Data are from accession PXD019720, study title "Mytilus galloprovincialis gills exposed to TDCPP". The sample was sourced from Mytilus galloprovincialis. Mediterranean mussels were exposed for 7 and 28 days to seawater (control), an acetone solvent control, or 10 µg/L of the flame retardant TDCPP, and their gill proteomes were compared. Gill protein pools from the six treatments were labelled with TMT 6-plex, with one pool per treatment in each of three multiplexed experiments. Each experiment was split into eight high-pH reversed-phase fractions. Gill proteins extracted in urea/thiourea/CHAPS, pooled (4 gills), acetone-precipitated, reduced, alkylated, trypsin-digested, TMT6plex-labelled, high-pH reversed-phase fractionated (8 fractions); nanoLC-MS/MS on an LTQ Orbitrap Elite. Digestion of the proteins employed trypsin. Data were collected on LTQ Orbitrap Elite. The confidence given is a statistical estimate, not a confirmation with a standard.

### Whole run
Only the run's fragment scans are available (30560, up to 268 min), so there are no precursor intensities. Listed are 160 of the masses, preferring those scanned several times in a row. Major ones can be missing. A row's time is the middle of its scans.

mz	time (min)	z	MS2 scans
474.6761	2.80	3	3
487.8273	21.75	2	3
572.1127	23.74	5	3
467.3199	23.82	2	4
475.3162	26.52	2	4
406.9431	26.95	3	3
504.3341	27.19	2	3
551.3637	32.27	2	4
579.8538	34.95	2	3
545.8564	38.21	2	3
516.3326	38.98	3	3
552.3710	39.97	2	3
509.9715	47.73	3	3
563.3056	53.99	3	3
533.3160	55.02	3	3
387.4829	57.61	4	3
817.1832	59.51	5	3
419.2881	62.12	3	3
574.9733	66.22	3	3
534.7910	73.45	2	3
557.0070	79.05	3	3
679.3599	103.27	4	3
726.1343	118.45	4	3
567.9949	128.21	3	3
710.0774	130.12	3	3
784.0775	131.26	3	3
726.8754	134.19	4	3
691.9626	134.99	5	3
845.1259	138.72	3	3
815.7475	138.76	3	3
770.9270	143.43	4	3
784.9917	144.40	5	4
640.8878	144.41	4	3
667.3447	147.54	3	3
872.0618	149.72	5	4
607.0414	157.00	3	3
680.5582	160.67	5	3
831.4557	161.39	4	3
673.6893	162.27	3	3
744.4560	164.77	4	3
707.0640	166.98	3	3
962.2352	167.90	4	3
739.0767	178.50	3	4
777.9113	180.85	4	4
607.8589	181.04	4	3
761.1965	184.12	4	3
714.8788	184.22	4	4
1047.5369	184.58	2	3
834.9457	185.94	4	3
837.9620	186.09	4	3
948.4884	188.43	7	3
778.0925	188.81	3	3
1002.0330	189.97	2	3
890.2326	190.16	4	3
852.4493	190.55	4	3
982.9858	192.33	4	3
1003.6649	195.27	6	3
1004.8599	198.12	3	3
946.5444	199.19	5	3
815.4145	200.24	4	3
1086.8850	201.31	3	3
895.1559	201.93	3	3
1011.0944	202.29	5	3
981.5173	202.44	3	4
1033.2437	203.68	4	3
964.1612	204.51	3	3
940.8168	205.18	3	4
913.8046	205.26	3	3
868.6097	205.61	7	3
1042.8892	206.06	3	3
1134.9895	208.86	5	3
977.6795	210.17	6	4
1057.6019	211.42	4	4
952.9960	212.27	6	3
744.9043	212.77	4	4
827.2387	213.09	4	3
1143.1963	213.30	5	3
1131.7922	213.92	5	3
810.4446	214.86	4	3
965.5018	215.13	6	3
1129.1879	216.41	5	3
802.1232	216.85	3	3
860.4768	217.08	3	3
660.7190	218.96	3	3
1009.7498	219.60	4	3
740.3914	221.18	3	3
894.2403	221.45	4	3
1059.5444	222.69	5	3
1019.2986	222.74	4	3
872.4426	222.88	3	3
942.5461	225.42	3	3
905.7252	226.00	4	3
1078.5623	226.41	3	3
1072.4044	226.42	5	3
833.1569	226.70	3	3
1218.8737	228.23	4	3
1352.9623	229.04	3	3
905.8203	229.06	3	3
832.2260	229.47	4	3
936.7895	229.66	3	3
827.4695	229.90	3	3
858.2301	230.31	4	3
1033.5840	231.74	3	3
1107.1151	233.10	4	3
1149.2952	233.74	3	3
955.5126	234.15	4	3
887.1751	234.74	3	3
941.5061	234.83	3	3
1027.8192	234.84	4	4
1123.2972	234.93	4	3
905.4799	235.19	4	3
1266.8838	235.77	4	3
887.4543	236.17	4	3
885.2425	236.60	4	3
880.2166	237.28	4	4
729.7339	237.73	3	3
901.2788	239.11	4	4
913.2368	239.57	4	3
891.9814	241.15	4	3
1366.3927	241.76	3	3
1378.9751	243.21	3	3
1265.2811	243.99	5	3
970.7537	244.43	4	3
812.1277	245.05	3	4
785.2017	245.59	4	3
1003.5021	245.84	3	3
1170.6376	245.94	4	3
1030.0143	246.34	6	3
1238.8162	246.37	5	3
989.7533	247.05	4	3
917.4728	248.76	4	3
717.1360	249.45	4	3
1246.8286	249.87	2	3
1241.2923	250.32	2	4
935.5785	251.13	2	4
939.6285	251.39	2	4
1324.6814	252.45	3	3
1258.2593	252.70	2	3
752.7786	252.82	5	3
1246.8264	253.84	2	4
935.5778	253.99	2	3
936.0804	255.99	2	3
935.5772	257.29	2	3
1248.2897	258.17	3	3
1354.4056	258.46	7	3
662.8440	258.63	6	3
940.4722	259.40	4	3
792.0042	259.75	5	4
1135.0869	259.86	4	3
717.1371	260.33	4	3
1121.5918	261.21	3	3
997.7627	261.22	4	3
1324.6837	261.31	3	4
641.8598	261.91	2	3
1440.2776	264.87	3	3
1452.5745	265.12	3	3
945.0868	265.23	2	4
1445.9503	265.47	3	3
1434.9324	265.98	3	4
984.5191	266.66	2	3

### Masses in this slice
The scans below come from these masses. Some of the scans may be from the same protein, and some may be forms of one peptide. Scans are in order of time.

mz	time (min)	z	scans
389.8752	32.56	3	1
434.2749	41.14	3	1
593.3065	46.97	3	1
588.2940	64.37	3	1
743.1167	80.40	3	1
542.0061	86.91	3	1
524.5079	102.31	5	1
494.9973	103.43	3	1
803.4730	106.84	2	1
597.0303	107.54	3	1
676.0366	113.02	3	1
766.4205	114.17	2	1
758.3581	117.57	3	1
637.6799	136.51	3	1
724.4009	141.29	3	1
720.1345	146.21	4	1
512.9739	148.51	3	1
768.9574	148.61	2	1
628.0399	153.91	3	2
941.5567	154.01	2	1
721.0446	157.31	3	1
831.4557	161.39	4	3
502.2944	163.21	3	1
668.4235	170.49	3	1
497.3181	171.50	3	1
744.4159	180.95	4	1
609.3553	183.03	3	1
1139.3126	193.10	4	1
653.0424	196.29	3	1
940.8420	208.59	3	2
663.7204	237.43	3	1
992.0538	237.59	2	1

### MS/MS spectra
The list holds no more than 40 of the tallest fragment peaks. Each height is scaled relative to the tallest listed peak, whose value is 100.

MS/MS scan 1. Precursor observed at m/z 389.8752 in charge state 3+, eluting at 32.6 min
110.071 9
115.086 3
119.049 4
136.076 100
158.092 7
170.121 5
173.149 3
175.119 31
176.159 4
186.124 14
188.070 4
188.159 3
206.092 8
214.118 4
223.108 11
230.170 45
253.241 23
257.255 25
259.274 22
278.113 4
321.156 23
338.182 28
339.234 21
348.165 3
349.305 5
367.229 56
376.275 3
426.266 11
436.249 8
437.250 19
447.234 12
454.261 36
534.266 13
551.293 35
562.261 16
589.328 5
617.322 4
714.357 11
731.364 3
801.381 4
Peak identities: 110.071 is immonium H, 136.076 is immonium Y, 158.092 is y1-NH3, 175.119 is y1, 186.124 is int. NV-CO, 214.118 is int. NV, 230.170 is cleaved tag, 278.113 is int. YN, 321.156 is y2-NH3, 338.182 is y2, 339.234 is a1, 367.229 is b1, 426.266 is a2, 436.249 is b2-H2O, 437.250 is y3, 454.261 is b2, 534.266 is y4-NH3, 551.293 is y4, 589.328 is a3, 617.322 is b3, 714.357 is y5, 731.364 is b4, 801.381 is y6
Rank 1: [+229.1629]-HSYNVYR
Confidence: almost certain
From: Paramyosin (O96064)

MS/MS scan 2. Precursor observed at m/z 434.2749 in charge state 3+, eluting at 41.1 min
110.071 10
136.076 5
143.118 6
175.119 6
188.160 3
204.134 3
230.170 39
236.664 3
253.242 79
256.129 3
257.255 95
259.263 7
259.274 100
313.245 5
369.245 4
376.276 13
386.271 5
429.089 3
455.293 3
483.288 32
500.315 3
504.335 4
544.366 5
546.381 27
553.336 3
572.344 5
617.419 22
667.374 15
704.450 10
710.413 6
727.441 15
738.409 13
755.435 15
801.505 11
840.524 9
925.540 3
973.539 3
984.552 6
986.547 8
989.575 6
Peak identities: 230.170 is cleaved tag, 256.129 is int. PSA, 376.276 is y1, 386.271 is b1, 483.288 is b2-NH3, 500.315 is b2, 546.381 is y3, 617.419 is y4, 667.374 is b4-NH3, 704.450 is y5, 727.441 is a5, 738.409 is b5-NH3, 755.435 is b5, 801.505 is y6, 925.540 is b7
Rank 1: [+229.1629]-RNPSAIGK[+229.1629]
Confidence: almost certain
From: Receptor ligand binding region domain-containing protein (MGAL_10B090622, A0A8B6HC44)

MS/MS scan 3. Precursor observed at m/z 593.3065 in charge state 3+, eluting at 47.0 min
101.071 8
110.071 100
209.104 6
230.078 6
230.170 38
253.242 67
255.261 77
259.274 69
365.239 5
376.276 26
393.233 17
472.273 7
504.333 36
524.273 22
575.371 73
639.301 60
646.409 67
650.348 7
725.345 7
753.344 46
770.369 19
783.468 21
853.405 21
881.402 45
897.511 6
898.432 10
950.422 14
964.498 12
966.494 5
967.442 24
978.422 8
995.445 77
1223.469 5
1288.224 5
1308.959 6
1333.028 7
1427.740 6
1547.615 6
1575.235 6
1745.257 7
Peak identities: 101.071 is immonium Q, 110.071 is immonium H, 209.104 is int. HA, 230.078 is int. DN, 230.170 is cleaved tag, 365.239 is a1, 376.276 is y1, 393.233 is b1, 504.333 is y2, 524.273 is b2, 575.371 is y3, 639.301 is b3, 646.409 is y4, 725.345 is a4, 753.344 is b4, 783.468 is y5, 853.405 is a5, 881.402 is b5, 897.511 is y6, 978.422 is b6-NH3, 995.445 is b6
Rank 1: [+229.1629]-YMDNQNHAAQK[+229.1629]
Confidence: almost certain
From: DPY30 domain-containing protein (MGAL_10B061985, A0A8B6HE47)

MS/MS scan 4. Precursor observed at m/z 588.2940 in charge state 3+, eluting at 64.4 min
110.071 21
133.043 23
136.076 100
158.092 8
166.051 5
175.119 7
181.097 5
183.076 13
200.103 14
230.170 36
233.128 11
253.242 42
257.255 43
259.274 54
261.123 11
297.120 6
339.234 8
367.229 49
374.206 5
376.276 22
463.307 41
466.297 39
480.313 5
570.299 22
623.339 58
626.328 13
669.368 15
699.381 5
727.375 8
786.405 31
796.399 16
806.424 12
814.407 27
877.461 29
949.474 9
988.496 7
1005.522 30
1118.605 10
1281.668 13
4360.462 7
Peak identities: 110.071 is immonium H, 133.043 is immonium C(cam), 136.076 is immonium Y, 230.170 is cleaved tag, 339.234 is a1, 367.229 is b1, 376.276 is y1, 463.307 is y2, 466.297 is b2, 623.339 is y3, 626.328 is b3, 699.381 is a4, 727.375 is b4, 786.405 is y4, 796.399 is b5-H2O, 814.407 is b5
Rank 1: [+229.1629]-HVC[+57.0215]TSYYC[+57.0215]SK[+229.1629]
Confidence: almost certain
From: Myticin-B (P82102)

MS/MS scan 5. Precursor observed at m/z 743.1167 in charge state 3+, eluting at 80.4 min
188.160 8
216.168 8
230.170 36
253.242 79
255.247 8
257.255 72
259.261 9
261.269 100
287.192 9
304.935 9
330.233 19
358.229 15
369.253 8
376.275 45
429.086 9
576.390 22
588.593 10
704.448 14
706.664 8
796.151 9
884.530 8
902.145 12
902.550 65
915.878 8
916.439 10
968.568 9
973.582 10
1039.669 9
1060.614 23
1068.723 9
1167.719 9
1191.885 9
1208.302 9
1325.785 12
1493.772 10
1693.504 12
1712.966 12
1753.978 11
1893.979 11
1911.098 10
Peak identities: 230.170 is cleaved tag, 287.192 is b1, 330.233 is a2, 358.229 is b2, 376.275 is y1, 576.390 is y3, 704.448 is y4, 884.530 is y6-H2O, 902.550 is y6, 973.582 is y7, 1039.669 is b6, 1060.614 is y8, 1167.719 is b7, 1325.785 is b9
Rank 1: [+229.1629]-GAPNK[+229.1629]LQSAPTQTVK[+229.1629]
Confidence: almost certain
From: Fragile X mental retardation protein (MGAL_10B073588, A0A8B6G7G7)

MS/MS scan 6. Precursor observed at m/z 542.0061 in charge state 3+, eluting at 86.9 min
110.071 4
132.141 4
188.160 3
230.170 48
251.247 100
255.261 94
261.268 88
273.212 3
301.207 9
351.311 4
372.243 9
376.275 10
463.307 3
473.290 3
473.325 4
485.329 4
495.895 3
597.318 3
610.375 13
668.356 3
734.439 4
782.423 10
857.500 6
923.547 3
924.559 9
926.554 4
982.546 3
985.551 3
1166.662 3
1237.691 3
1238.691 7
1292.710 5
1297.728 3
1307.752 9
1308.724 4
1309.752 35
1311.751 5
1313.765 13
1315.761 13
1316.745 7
Peak identities: 230.170 is cleaved tag, 273.212 is a1, 301.207 is b1, 372.243 is b2, 376.275 is y1, 485.329 is b3, 610.375 is y3, 782.423 is y5
Rank 1: [+229.1629]-AALK[+229.1629]GDSFK[+229.1629]
Confidence: highly likely
From: Cilia-and flagella-associated protein 96 (MGAL_10B017616, A0A8B6EGF0)

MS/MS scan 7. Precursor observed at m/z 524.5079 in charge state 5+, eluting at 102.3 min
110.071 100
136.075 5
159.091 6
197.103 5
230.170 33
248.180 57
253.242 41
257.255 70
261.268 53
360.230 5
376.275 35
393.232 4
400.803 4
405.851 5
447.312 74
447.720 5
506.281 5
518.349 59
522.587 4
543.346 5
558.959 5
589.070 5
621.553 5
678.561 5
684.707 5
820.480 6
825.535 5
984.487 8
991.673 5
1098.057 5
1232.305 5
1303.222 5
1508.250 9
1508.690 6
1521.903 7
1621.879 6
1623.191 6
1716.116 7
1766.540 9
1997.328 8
Peak identities: none
Rank 1: not identified

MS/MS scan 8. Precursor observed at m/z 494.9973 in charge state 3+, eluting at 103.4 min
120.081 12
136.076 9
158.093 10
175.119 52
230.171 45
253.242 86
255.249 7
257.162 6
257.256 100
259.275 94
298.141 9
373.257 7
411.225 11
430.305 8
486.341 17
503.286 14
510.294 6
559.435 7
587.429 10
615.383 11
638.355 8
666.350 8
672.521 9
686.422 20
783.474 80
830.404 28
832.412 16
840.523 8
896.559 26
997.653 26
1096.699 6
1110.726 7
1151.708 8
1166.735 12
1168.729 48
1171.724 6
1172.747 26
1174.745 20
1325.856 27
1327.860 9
Peak identities: 158.093 is y1-NH3, 175.119 is y1, 230.171 is cleaved tag, 257.162 is y2-NH3, 298.141 is int. PAE, 373.257 is y3, 411.225 is int. LPAE, 486.341 is y4, 510.294 is int. PAELV, 559.435 is a1, 587.429 is b1, 615.383 is y5, 672.521 is a2, 686.422 is y6, 783.474 is y7, 896.559 is y8, 997.653 is b5, 1110.726 is b6
Rank 1: [+229.1629]-K[+229.1629]LPAELVVR
Confidence: almost certain
From: Transglutaminase 1 (MGAL_10B082882, A0A8B6EMR0)

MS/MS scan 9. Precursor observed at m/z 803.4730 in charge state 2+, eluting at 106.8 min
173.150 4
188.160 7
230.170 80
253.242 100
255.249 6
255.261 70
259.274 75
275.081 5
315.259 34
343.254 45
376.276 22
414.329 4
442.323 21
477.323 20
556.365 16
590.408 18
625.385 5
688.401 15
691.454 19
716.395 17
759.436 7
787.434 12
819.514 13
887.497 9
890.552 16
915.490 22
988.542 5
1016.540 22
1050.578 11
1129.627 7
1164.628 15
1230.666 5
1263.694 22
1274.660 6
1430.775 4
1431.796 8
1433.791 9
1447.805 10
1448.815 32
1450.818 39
Peak identities: 230.170 is cleaved tag, 275.081 is int. NC[+57.0215], 315.259 is a1, 343.254 is b1, 376.276 is y1, 414.329 is a2, 442.323 is b2, 477.323 is y2, 556.365 is b3, 590.408 is y3, 688.401 is a4, 691.454 is y4, 716.395 is b4, 759.436 is a5, 787.434 is b5, 819.514 is y5, 887.497 is a6, 890.552 is y6, 915.490 is b6, 988.542 is a7, 1016.540 is b7, 1050.578 is y7, 1129.627 is b8, 1164.628 is y8, 1230.666 is b9, 1263.694 is y9
Rank 1: [+229.1629]-IVNC[+57.0215]AQTLTK[+229.1629]
Confidence: almost certain
From: Cilia- and flagella-associated protein 45 (MGAL_10B036346, A0A8B6EZW6)

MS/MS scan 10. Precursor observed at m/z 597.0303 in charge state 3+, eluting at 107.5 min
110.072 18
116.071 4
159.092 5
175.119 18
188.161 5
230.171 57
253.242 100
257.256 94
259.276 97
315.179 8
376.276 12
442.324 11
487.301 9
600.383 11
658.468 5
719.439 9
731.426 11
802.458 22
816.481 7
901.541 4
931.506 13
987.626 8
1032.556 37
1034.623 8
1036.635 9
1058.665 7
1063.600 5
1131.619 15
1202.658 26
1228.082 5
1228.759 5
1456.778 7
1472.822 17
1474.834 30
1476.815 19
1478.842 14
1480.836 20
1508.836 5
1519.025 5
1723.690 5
Peak identities: 175.119 is y1, 230.171 is cleaved tag, 487.301 is y4, 600.383 is y5, 658.468 is b2, 731.426 is y6, 802.458 is y7, 931.506 is y8, 987.626 is b5, 1032.556 is y9, 1058.665 is b6, 1131.619 is y10, 1202.658 is y11
Rank 1: [+229.1629]-K[+229.1629]AVTEAMLIQAR
Confidence: almost certain
From: Cilia- and flagella-associated protein 45 (MGAL_10B036346, A0A8B6EZW6)

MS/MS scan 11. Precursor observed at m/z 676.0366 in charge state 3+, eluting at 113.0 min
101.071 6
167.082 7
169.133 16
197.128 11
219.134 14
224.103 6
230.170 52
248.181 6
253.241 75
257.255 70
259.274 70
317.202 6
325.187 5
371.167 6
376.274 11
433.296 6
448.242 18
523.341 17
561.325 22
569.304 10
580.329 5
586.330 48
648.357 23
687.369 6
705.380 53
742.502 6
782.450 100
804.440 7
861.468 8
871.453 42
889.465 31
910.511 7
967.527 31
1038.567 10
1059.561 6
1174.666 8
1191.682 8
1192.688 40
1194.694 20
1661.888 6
Peak identities: 101.071 is immonium Q, 169.133 is int. PV-CO, 197.128 is int. PV, 230.170 is cleaved tag, 317.202 is b1, 325.187 is int. QPV, 448.242 is b2, 561.325 is b3, 569.304 is y5-NH3, 586.330 is y5, 648.357 is b4, 687.369 is b5-H2O, 705.380 is b5, 782.450 is y7, 861.468 is a7, 871.453 is b7-H2O, 889.465 is b7, 910.511 is y8, 967.527 is y9, 1038.567 is y10, 1059.561 is b9
Rank 1: [+229.1629]-SMISGPSVAGQPVPVQSR
Confidence: almost certain
From: Ubiquitin-like domain-containing protein (MGAL_10B019503, A0A8B6FCP3)

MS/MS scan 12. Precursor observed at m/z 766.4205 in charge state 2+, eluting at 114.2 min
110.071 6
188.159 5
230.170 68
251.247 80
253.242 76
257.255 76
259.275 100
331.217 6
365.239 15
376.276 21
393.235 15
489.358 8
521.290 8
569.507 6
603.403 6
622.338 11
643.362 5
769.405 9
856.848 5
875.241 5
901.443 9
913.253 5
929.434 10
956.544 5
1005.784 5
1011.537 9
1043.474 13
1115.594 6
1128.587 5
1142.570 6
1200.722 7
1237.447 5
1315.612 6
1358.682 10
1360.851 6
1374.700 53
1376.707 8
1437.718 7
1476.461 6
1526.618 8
Peak identities: 230.170 is cleaved tag, 365.239 is a1, 376.276 is y1, 393.235 is b1, 489.358 is y2, 521.290 is b2, 603.403 is y3, 622.338 is b3, 769.405 is b4, 901.443 is a5, 929.434 is b5, 1011.537 is y6, 1043.474 is b6
Rank 1: [+229.1629]-YQTFC[+57.0215]NLK[+229.1629]
Confidence: almost certain
From: Corticotropin-releasing factor-binding protein (MGAL_10B057125, A0A8B6EQT0)

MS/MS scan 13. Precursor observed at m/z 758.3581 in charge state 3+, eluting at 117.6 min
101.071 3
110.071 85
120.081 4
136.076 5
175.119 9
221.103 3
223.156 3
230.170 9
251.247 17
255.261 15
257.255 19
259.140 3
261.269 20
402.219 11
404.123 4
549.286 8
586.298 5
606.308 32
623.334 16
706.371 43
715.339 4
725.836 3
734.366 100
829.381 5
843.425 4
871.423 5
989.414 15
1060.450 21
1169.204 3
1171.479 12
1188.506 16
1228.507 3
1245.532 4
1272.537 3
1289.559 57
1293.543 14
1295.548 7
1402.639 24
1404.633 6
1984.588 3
Peak identities: 101.071 is immonium Q, 110.071 is immonium H, 120.081 is immonium F, 136.076 is immonium Y, 175.119 is y1, 230.170 is cleaved tag, 259.140 is y2-NH3, 402.219 is b2, 404.123 is int. C[+57.0215]NE, 549.286 is b3, 586.298 is y4, 606.308 is b4, 706.371 is a5, 715.339 is y5, 734.366 is b5, 829.381 is y6, 843.425 is a6, 871.423 is b6, 989.414 is y7, 1060.450 is y8, 1171.479 is y9-NH3, 1188.506 is y9, 1272.537 is y10-NH3, 1289.559 is y10, 1402.639 is y11
Rank 1: [+229.1629]-GDFGQHLTQAC[+57.0215]NEFYTR
Confidence: almost certain
From: Poly [ADP-ribose] polymerase (MGAL_10B064142, A0A8B6HEG2)

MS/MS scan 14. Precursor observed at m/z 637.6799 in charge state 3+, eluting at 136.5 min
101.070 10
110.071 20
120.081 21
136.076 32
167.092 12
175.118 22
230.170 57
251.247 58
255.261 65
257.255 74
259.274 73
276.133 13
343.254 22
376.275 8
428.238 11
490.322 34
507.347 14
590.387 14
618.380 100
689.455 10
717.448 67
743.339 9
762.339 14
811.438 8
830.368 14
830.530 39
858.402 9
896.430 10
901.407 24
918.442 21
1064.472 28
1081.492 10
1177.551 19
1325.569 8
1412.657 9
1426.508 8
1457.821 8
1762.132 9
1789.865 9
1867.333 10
Peak identities: 101.070 is immonium Q, 120.081 is immonium F, 136.076 is immonium Y, 175.118 is y1, 230.170 is cleaved tag, 276.133 is int. FQ, 343.254 is b1, 428.238 is y3-NH3, 490.322 is b2, 590.387 is a3, 618.380 is b3, 689.455 is a4, 717.448 is b4, 743.339 is y6-NH3, 830.368 is y7-NH3, 830.530 is b5, 901.407 is y8-NH3, 918.442 is y8, 1064.472 is y9-NH3, 1081.492 is y9, 1177.551 is y10-NH3
Rank 1: [+229.1629]-IFQVLYASEGENRR
Confidence: almost certain
From: non-specific serine/threonine protein kinase (MGAL_10B030722, A0A8B6GUF9)

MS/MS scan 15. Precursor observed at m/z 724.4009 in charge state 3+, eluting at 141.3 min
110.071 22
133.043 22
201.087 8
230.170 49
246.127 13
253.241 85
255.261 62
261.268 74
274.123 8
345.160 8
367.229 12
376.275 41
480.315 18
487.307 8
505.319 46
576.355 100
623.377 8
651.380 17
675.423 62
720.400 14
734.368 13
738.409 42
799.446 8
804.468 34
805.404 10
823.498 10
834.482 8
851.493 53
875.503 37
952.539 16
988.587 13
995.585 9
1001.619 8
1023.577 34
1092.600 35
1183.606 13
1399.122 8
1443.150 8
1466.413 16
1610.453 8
Peak identities: 110.071 is immonium H, 133.043 is immonium C(cam), 201.087 is int. AE, 230.170 is cleaved tag, 246.127 is int. C[+57.0215]L-CO, 274.123 is int. C[+57.0215]L, 345.160 is int. AC[+57.0215]L, 367.229 is b1, 376.275 is y1, 480.315 is b2, 487.307 is y2-H2O, 505.319 is y2, 576.355 is y3, 651.380 is b4, 675.423 is y4, 720.400 is b5-H2O, 738.409 is b5, 804.468 is y5, 823.498 is a6, 851.493 is b6, 875.503 is y6, 952.539 is b7, 988.587 is y7, 995.585 is a8, 1023.577 is b8, 1183.606 is b9
Rank 1: [+229.1629]-HLGNSLTAC[+57.0215]LAEVAEK[+229.1629]
Confidence: almost certain
From: DPY30 domain-containing protein (MGAL_10B061985, A0A8B6HE47)

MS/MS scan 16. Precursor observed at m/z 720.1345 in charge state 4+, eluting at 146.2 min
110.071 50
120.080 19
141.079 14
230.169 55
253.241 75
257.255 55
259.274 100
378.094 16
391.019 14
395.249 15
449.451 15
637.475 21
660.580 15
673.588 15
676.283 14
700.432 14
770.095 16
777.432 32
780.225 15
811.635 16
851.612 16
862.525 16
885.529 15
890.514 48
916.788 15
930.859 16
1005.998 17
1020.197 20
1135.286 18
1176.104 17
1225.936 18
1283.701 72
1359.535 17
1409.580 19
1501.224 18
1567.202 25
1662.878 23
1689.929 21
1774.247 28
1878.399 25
Peak identities: none
Rank 1: none found

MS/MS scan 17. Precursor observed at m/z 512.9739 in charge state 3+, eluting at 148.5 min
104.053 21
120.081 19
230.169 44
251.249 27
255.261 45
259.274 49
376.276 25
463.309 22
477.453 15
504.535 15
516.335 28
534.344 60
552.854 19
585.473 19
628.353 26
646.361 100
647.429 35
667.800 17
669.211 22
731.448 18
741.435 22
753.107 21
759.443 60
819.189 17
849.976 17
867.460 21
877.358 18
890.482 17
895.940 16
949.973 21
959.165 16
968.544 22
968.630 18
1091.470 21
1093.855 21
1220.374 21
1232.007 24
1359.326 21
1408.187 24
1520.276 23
Peak identities: 104.053 is immonium M, 230.169 is cleaved tag, 376.276 is y1, 463.309 is y2, 516.335 is y3-H2O, 534.344 is y3, 628.353 is b4-H2O, 646.361 is b4, 647.429 is y4, 731.448 is a5, 741.435 is b5-H2O, 759.443 is b5, 890.482 is b6
Rank 1: [+229.1629]-ESLSLMLASK[+229.1629]
Confidence: almost certain
From: Coatomer subunit beta (MGAL_10B014351, A0A8B6F1F4)

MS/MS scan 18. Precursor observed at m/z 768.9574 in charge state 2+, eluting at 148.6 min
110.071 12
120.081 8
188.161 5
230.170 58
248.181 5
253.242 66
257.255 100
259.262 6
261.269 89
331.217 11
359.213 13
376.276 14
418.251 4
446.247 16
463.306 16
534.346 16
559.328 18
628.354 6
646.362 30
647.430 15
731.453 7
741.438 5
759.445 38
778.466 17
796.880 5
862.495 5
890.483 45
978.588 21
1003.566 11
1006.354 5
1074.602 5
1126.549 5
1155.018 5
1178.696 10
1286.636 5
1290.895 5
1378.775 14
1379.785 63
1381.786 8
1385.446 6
Same neutral mass as scan 17, in a different charge state and at about the same time. Recurring here: scan 17's b4, b5, b6, y1, y2, y3 and y4.
Peak identities: 230.170 is cleaved tag, 331.217 is a1, 359.213 is b1, 376.276 is y1, 418.251 is a2, 446.247 is b2, 463.306 is y2, 534.346 is y3, 559.328 is b3, 628.354 is b4-H2O, 646.362 is b4, 647.430 is y4, 731.453 is a5, 741.438 is b5-H2O, 759.445 is b5, 778.466 is y5, 862.495 is a6, 890.483 is b6, 978.588 is y7, 1003.566 is b7, 1074.602 is b8, 1178.696 is y9
Rank 1: [+229.1629]-ESLSLMLASK[+229.1629]
Confidence: almost certain
From: Coatomer subunit beta (MGAL_10B014351, A0A8B6F1F4)

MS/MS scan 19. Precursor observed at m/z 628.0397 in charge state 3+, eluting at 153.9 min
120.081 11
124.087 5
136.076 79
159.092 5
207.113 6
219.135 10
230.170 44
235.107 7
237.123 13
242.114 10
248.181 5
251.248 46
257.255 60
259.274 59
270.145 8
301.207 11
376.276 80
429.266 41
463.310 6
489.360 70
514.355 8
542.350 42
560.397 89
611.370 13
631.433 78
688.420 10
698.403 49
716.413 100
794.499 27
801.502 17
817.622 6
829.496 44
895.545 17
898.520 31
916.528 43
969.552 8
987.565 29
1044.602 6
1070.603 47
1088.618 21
Peak identities: 136.076 is immonium Y, 207.113 is int. YA-CO, 230.170 is cleaved tag, 235.107 is int. YA, 301.207 is b1, 376.276 is y1, 429.266 is b2, 489.360 is y2, 514.355 is a3, 542.350 is b3, 560.397 is y3, 611.370 is b4-H2O, 631.433 is y4, 688.420 is a5, 698.403 is b5-H2O, 716.413 is b5, 794.499 is y5, 801.502 is a6, 829.496 is b6, 895.545 is y6, 898.520 is b7-H2O, 916.528 is b7, 969.552 is b8-H2O, 987.565 is b8, 1070.603 is b9-H2O, 1088.618 is b9
Rank 1: [+229.1629]-AQLSSLSATYAALK[+229.1629]
Confidence: almost certain
From: Paramyosin (O96064)

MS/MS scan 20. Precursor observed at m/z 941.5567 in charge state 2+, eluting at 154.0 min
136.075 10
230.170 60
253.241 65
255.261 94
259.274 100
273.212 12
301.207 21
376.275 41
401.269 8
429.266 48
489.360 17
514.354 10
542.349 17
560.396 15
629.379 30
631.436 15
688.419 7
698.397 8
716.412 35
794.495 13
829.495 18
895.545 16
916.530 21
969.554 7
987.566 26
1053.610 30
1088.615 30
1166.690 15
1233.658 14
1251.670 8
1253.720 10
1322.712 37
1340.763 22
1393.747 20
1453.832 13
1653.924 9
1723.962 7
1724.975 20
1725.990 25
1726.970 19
The same neutral mass as scan 19, in a different charge state and at about the same time. Shared peaks include that scan's b8, b9, y1, y2, y3, y4, y5 and y6.
Peak identities: 136.075 is immonium Y, 230.170 is cleaved tag, 273.212 is a1, 301.207 is b1, 376.275 is y1, 401.269 is a2, 429.266 is b2, 489.360 is y2, 514.354 is a3, 542.349 is b3, 560.396 is y3, 629.379 is b4, 631.436 is y4, 688.419 is a5, 698.397 is b5-H2O, 716.412 is b5, 794.495 is y5, 829.495 is b6, 895.545 is y6, 916.530 is b7, 969.554 is b8-H2O, 987.566 is b8, 1053.610 is y8, 1088.615 is b9, 1166.690 is y9, 1233.658 is b10-H2O, 1251.670 is b10, 1253.720 is y10, 1322.712 is b11, 1340.763 is y11, 1393.747 is b12, 1453.832 is y12
Rank 1: [+229.1629]-AQLSSLSATYAALK[+229.1629]
Confidence: almost certain
From: Paramyosin (O96064)

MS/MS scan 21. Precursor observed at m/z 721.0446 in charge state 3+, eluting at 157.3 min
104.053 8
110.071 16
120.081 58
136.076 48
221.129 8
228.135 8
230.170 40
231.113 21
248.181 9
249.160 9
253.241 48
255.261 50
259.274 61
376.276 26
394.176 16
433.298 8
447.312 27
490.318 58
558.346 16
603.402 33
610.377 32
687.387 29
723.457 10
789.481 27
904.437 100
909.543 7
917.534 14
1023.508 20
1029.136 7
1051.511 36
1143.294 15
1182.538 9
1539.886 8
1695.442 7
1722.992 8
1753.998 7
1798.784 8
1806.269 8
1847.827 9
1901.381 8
Peak identities: 104.053 is immonium M, 120.081 is immonium F, 136.076 is immonium Y, 228.135 is int. NL, 230.170 is cleaved tag, 376.276 is y1, 447.312 is y2, 558.346 is b4, 610.377 is y3, 687.387 is b5, 723.457 is y4, 904.437 is b7, 1023.508 is a8, 1051.511 is b8, 1182.538 is b9
Rank 1: [+229.1629]-ALSGEC[+57.0215]GFMAANLYAK[+229.1629]
Confidence: almost certain
From: Coatomer subunit beta (MGAL_10B014351, A0A8B6F1F4)

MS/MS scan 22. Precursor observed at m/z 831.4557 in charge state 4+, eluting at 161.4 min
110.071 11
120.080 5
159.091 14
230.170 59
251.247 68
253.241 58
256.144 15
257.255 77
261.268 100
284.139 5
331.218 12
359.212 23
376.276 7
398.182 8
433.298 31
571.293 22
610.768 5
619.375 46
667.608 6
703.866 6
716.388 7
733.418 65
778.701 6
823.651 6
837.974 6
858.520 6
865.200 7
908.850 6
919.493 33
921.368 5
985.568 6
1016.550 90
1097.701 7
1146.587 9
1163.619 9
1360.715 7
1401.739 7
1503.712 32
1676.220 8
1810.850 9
Peak identities: 120.080 is immonium F, 159.091 is immonium W, 230.170 is cleaved tag, 256.144 is int. PW-CO, 284.139 is int. PW, 331.218 is a1, 359.212 is b1, 376.276 is y1, 398.182 is int. PWN, 433.298 is y2, 571.293 is b3, 619.375 is y3, 716.388 is y4-NH3, 733.418 is y4, 919.493 is y5, 985.568 is b5, 1016.550 is y6, 1146.587 is y7-NH3, 1163.619 is y7, 1360.715 is b8
Rank 1: [+229.1629]-EPDGK[+229.1629]PYDK[+229.1629]NQSLFPWNWGK[+229.1629]
Confidence: almost certain
From: Transglutaminase 1 (MGAL_10B082882, A0A8B6EMR0)

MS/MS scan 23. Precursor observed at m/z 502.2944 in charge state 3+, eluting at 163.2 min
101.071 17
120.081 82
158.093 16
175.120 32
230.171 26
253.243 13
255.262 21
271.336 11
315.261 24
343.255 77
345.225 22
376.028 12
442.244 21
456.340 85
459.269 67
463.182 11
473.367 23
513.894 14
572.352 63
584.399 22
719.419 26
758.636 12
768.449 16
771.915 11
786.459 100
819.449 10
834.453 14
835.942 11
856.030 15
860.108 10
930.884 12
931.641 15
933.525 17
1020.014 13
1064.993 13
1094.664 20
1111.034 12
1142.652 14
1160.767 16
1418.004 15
Peak identities: 101.071 is immonium Q, 120.081 is immonium F, 158.093 is y1-NH3, 175.120 is y1, 230.171 is cleaved tag, 315.261 is a1, 343.255 is b1, 345.225 is y3, 442.244 is y4-NH3, 456.340 is b2, 459.269 is y4, 572.352 is y5, 584.399 is b3, 719.419 is y6, 768.449 is b5-H2O, 786.459 is b5, 834.453 is y7, 933.525 is b6, 1142.652 is b8-H2O
Rank 1: [+229.1629]-ILQSDFLNAVR
Confidence: almost certain
From: Protein lin-7 homolog (MGAL_10B090733, A0A8B6GKF6)

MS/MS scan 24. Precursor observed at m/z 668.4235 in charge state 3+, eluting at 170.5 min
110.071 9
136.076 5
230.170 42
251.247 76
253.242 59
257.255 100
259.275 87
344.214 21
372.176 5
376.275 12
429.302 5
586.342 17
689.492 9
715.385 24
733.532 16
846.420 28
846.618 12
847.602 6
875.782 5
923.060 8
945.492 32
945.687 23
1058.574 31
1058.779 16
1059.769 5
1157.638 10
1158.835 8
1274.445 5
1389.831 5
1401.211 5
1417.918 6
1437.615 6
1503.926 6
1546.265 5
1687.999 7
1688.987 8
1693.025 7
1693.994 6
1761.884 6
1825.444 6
Peak identities: 230.170 is cleaved tag, 344.214 is b1, 372.176 is int. IEE, 376.275 is y1, 429.302 is a2, 586.342 is b3, 715.385 is b4, 733.532 is y2, 846.420 is b5, 846.618 is y3, 945.492 is b6, 945.687 is y4, 1058.574 is b7, 1058.779 is y5, 1157.638 is b8, 1417.918 is y8
Rank 1: [+229.1629]-NIEEMVLVLK[+229.1629]K[+229.1629]
Confidence: almost certain
From: Coatomer subunit beta (MGAL_10B014351, A0A8B6F1F4)

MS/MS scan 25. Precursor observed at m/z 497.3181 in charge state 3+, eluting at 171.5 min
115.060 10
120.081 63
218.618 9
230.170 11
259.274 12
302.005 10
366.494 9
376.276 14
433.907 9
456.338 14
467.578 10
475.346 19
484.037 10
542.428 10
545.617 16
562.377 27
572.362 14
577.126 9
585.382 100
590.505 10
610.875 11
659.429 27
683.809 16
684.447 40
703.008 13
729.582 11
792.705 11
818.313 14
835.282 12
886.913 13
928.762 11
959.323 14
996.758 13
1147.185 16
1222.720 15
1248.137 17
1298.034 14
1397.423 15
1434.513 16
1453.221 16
Peak identities: 120.081 is immonium F, 230.170 is cleaved tag, 376.276 is y1, 456.338 is b2, 475.346 is y2, 562.377 is y3, 585.382 is b3, 659.429 is y4, 684.447 is b4
Rank 1: [+229.1629]-LLEVFPSVK[+229.1629]
Confidence: almost certain
From: Coatomer subunit beta (MGAL_10B014351, A0A8B6F1F4)

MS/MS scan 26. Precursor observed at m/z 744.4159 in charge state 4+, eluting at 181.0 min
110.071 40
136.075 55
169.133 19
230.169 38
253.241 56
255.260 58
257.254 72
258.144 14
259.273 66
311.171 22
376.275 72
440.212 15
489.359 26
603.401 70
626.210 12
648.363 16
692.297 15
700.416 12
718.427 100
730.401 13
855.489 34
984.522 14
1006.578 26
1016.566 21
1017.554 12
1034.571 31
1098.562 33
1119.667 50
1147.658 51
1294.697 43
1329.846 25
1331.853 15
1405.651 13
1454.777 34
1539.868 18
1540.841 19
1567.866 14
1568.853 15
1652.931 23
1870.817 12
Peak identities: 110.071 is immonium H, 136.075 is immonium Y, 230.169 is cleaved tag, 258.144 is int. SGL, 311.171 is int. PVN, 376.275 is y1, 440.212 is int. PVNE, 489.359 is y2, 603.401 is y3, 648.363 is b3, 692.297 is int. PVNEHD, 700.416 is y4-H2O, 718.427 is y4, 730.401 is b4-NH3, 855.489 is y5, 984.522 is y6, 1006.578 is a7, 1016.566 is b7-H2O, 1017.554 is b7-NH3, 1034.571 is b7, 1098.562 is y7, 1119.667 is a8, 1147.658 is b8, 1294.697 is y9, 1454.777 is b11, 1539.868 is a12, 1567.866 is b12
Rank 1: [+229.1629]-RFDVLSSLYSGLLPVNEHDNIK[+229.1629]
Confidence: almost certain
From: Receptor ligand binding region domain-containing protein (MGAL_10B090622, A0A8B6HC44)

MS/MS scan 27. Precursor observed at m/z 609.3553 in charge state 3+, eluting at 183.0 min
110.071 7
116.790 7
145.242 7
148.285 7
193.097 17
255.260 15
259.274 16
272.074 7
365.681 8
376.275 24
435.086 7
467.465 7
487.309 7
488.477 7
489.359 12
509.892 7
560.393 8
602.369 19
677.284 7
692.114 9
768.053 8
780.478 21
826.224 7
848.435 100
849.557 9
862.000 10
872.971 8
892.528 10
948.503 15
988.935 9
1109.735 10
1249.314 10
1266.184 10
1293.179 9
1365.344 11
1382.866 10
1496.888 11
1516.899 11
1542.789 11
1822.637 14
Peak identities: none
Rank 1: no peptide assigned

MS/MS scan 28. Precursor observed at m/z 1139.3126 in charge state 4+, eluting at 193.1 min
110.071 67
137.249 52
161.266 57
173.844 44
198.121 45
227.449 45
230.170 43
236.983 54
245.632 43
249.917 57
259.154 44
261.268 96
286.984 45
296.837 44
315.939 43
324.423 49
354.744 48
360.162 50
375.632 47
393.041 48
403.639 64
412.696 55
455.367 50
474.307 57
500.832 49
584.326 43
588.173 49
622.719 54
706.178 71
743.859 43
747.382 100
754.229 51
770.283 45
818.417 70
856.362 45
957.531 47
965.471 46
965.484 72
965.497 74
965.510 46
Peak identities: none
Rank 1: not identified

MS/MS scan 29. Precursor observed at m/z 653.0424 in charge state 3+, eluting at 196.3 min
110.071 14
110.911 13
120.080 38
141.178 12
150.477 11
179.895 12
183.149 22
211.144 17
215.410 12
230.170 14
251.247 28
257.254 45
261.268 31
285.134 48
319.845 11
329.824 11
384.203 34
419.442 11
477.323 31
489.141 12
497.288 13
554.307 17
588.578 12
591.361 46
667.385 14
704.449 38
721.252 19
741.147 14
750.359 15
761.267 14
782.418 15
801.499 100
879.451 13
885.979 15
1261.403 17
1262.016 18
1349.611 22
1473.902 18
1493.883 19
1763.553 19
Peak identities: 110.071 is immonium H, 120.080 is immonium F, 183.149 is int. IP-CO, 211.144 is int. IP, 230.170 is cleaved tag, 285.134 is b2, 384.203 is b3, 477.323 is y2, 497.288 is b4, 554.307 is b5, 591.361 is y3, 667.385 is b6, 704.449 is y4, 782.418 is b7, 801.499 is y5
Rank 1: FHVLGIDFNIPLNTK[+229.1629]
Confidence: almost certain
From: Transglutaminase 1 (MGAL_10B082882, A0A8B6EMR0)

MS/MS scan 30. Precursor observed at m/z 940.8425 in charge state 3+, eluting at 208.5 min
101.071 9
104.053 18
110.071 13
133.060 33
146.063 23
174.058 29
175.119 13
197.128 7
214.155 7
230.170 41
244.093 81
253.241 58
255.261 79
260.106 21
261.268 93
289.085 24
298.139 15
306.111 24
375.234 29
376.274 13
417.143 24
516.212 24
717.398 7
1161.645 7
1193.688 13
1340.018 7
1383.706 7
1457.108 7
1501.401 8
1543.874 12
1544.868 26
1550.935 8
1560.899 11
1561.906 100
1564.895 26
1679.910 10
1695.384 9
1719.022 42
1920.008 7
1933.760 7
Peak identities: 101.071 is immonium Q, 104.053 is immonium M, 146.063 is a1, 174.058 is b1, 175.119 is y1, 230.170 is cleaved tag, 289.085 is b2, 375.234 is y3, 417.143 is b3, 516.212 is b4, 1193.688 is y8, 1550.935 is y9, 1719.022 is y11
Rank 1: [+42.0106]-MDQVMQLVDPAK[+229.1629]QFAK[+229.1629]DSIR
Confidence: highly likely
From: Protein transport protein SEC61 subunit gamma and related proteins (MGAL_10B067002, A0A8B6DXB6)

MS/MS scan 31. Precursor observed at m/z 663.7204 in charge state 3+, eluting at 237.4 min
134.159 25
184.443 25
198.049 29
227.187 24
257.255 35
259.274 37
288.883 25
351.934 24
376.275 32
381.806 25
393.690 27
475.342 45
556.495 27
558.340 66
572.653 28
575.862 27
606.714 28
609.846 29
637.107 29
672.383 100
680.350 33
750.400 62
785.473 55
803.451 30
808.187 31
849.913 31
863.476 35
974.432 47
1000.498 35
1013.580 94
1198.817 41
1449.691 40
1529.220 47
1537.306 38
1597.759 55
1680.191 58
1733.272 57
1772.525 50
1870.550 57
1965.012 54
Peak identities: 376.275 is y1, 475.342 is y2, 558.340 is b3, 672.383 is b4, 750.400 is y4, 785.473 is b5, 863.476 is y5, 1013.580 is b7
Rank 1: [+229.1629]-SLQNLIDLIC[+57.0215]DVK[+229.1629]
Confidence: almost certain
From: Poly [ADP-ribose] polymerase (MGAL_10B064142, A0A8B6HEG2)

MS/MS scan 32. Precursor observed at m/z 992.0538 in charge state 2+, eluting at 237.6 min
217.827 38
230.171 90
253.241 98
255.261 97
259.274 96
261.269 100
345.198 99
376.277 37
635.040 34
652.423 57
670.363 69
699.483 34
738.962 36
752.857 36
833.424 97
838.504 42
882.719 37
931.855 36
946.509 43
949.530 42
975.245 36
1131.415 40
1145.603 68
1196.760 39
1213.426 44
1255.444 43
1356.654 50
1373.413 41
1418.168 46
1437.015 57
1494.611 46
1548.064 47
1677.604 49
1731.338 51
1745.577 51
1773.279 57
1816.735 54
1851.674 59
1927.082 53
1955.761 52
Peak identities: 230.171 is cleaved tag, 345.198 is b1, 376.277 is y1, 652.423 is y3, 670.363 is b4, 833.424 is b5, 838.504 is y4, 946.509 is b6, 949.530 is y5-NH3, 1145.603 is b8
Rank 1: [+229.1629]-DPVEYIAQWLYK[+229.1629]
Confidence: almost certain
From: DPY30 domain-containing protein (MGAL_10B061985, A0A8B6HE47)

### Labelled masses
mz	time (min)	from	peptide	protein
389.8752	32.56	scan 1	[+229.1629]-HSYNVYR	Paramyosin (O96064)
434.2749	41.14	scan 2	[+229.1629]-RNPSAIGK[+229.1629]	Receptor ligand binding region domain-containing protein (A0A8B6HC44)
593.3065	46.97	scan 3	[+229.1629]-YMDNQNHAAQK[+229.1629]	DPY30 domain-containing protein (A0A8B6HE47)
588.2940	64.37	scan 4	[+229.1629]-HVC[+57.0215]TSYYC[+57.0215]SK[+229.1629]	Myticin-B (P82102)
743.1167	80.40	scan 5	[+229.1629]-GAPNK[+229.1629]LQSAPTQTVK[+229.1629]	Fragile X mental retardation protein (A0A8B6G7G7)
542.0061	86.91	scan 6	[+229.1629]-AALK[+229.1629]GDSFK[+229.1629]	Cilia-and flagella-associated protein 96 (A0A8B6EGF0)
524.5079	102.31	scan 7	unknown	-
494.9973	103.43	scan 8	[+229.1629]-K[+229.1629]LPAELVVR	Transglutaminase 1 (A0A8B6EMR0)
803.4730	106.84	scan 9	[+229.1629]-IVNC[+57.0215]AQTLTK[+229.1629]	Cilia- and flagella-associated protein 45 (A0A8B6EZW6)
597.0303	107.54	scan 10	[+229.1629]-K[+229.1629]AVTEAMLIQAR	Cilia- and flagella-associated protein 45 (A0A8B6EZW6)
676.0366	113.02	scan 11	[+229.1629]-SMISGPSVAGQPVPVQSR	Ubiquitin-like domain-containing protein (A0A8B6FCP3)
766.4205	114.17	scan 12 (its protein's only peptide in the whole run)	[+229.1629]-YQTFC[+57.0215]NLK[+229.1629]	Corticotropin-releasing factor-binding protein (A0A8B6EQT0) (rests on one peptide)
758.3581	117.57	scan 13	[+229.1629]-GDFGQHLTQAC[+57.0215]NEFYTR	Poly [ADP-ribose] polymerase (A0A8B6HEG2)
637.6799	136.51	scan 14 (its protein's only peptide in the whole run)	[+229.1629]-IFQVLYASEGENRR	non-specific serine/threonine protein kinase (A0A8B6GUF9) (rests on one peptide)
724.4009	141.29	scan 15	[+229.1629]-HLGNSLTAC[+57.0215]LAEVAEK[+229.1629]	DPY30 domain-containing protein (A0A8B6HE47)
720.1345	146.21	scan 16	unknown	-
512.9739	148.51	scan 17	[+229.1629]-ESLSLMLASK[+229.1629]	Coatomer subunit beta (A0A8B6F1F4)
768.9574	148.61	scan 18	[+229.1629]-ESLSLMLASK[+229.1629]	Coatomer subunit beta (A0A8B6F1F4)
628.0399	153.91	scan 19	[+229.1629]-AQLSSLSATYAALK[+229.1629]	Paramyosin (O96064)
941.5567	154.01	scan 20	[+229.1629]-AQLSSLSATYAALK[+229.1629]	Paramyosin (O96064)
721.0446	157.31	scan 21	[+229.1629]-ALSGEC[+57.0215]GFMAANLYAK[+229.1629]	Coatomer subunit beta (A0A8B6F1F4)
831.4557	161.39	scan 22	[+229.1629]-EPDGK[+229.1629]PYDK[+229.1629]NQSLFPWNWGK[+229.1629]	Transglutaminase 1 (A0A8B6EMR0)
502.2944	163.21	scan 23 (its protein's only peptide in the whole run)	[+229.1629]-ILQSDFLNAVR	Protein lin-7 homolog (A0A8B6GKF6) (rests on one peptide)
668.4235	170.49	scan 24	[+229.1629]-NIEEMVLVLK[+229.1629]K[+229.1629]	Coatomer subunit beta (A0A8B6F1F4)
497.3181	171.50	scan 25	[+229.1629]-LLEVFPSVK[+229.1629]	Coatomer subunit beta (A0A8B6F1F4)
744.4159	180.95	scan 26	[+229.1629]-RFDVLSSLYSGLLPVNEHDNIK[+229.1629]	Receptor ligand binding region domain-containing protein (A0A8B6HC44)
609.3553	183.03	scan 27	unknown	-
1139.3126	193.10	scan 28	unknown	-
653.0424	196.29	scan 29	FHVLGIDFNIPLNTK[+229.1629]	Transglutaminase 1 (A0A8B6EMR0)
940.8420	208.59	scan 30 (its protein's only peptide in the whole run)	[+42.0106]-MDQVMQLVDPAK[+229.1629]QFAK[+229.1629]DSIR	Protein transport protein SEC61 subunit gamma and related proteins (A0A8B6DXB6) (rests on one peptide)
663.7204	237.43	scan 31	[+229.1629]-SLQNLIDLIC[+57.0215]DVK[+229.1629]	Poly [ADP-ribose] polymerase (A0A8B6HEG2)
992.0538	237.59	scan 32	[+229.1629]-DPVEYIAQWLYK[+229.1629]	DPY30 domain-containing protein (A0A8B6HE47)

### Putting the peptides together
- Scans 1, 19 and 20: 2 peptides of Paramyosin (O96064). These scans cover residues 20-26 and 284-297 of its 864 residues.
- Scans 2 and 26: 2 peptides of Receptor ligand binding region domain-containing protein (MGAL_10B090622, A0A8B6HC44). These scans cover residues 1088-1109 and 1735-1742 of its 1883 residues.
- Scans 3, 15 and 32: 3 peptides of DPY30 domain-containing protein (MGAL_10B061985, A0A8B6HE47). These scans cover residues 9-24 and 28-50 of its 166 residues.
- Scans 8, 22 and 29: 3 peptides of Transglutaminase 1 (MGAL_10B082882, A0A8B6EMR0). These scans cover residues 156-170, 191-199 and 603-622 of its 880 residues.
- Scans 9 and 10: 2 peptides of Cilia- and flagella-associated protein 45 (MGAL_10B036346, A0A8B6EZW6). These scans cover residues 122-131 and 423-434 of its 560 residues.
- Scans 13 and 31: 2 peptides of Poly [ADP-ribose] polymerase (MGAL_10B064142, A0A8B6HEG2). These scans cover residues 397-409 and 452-468 of its 745 residues.
- Scans 17, 18, 21, 24 and 25: 4 peptides of Coatomer subunit beta (MGAL_10B014351, A0A8B6F1F4). These scans cover residues 373-383, 462-470, 656-665 and 901-916 of its 977 residues.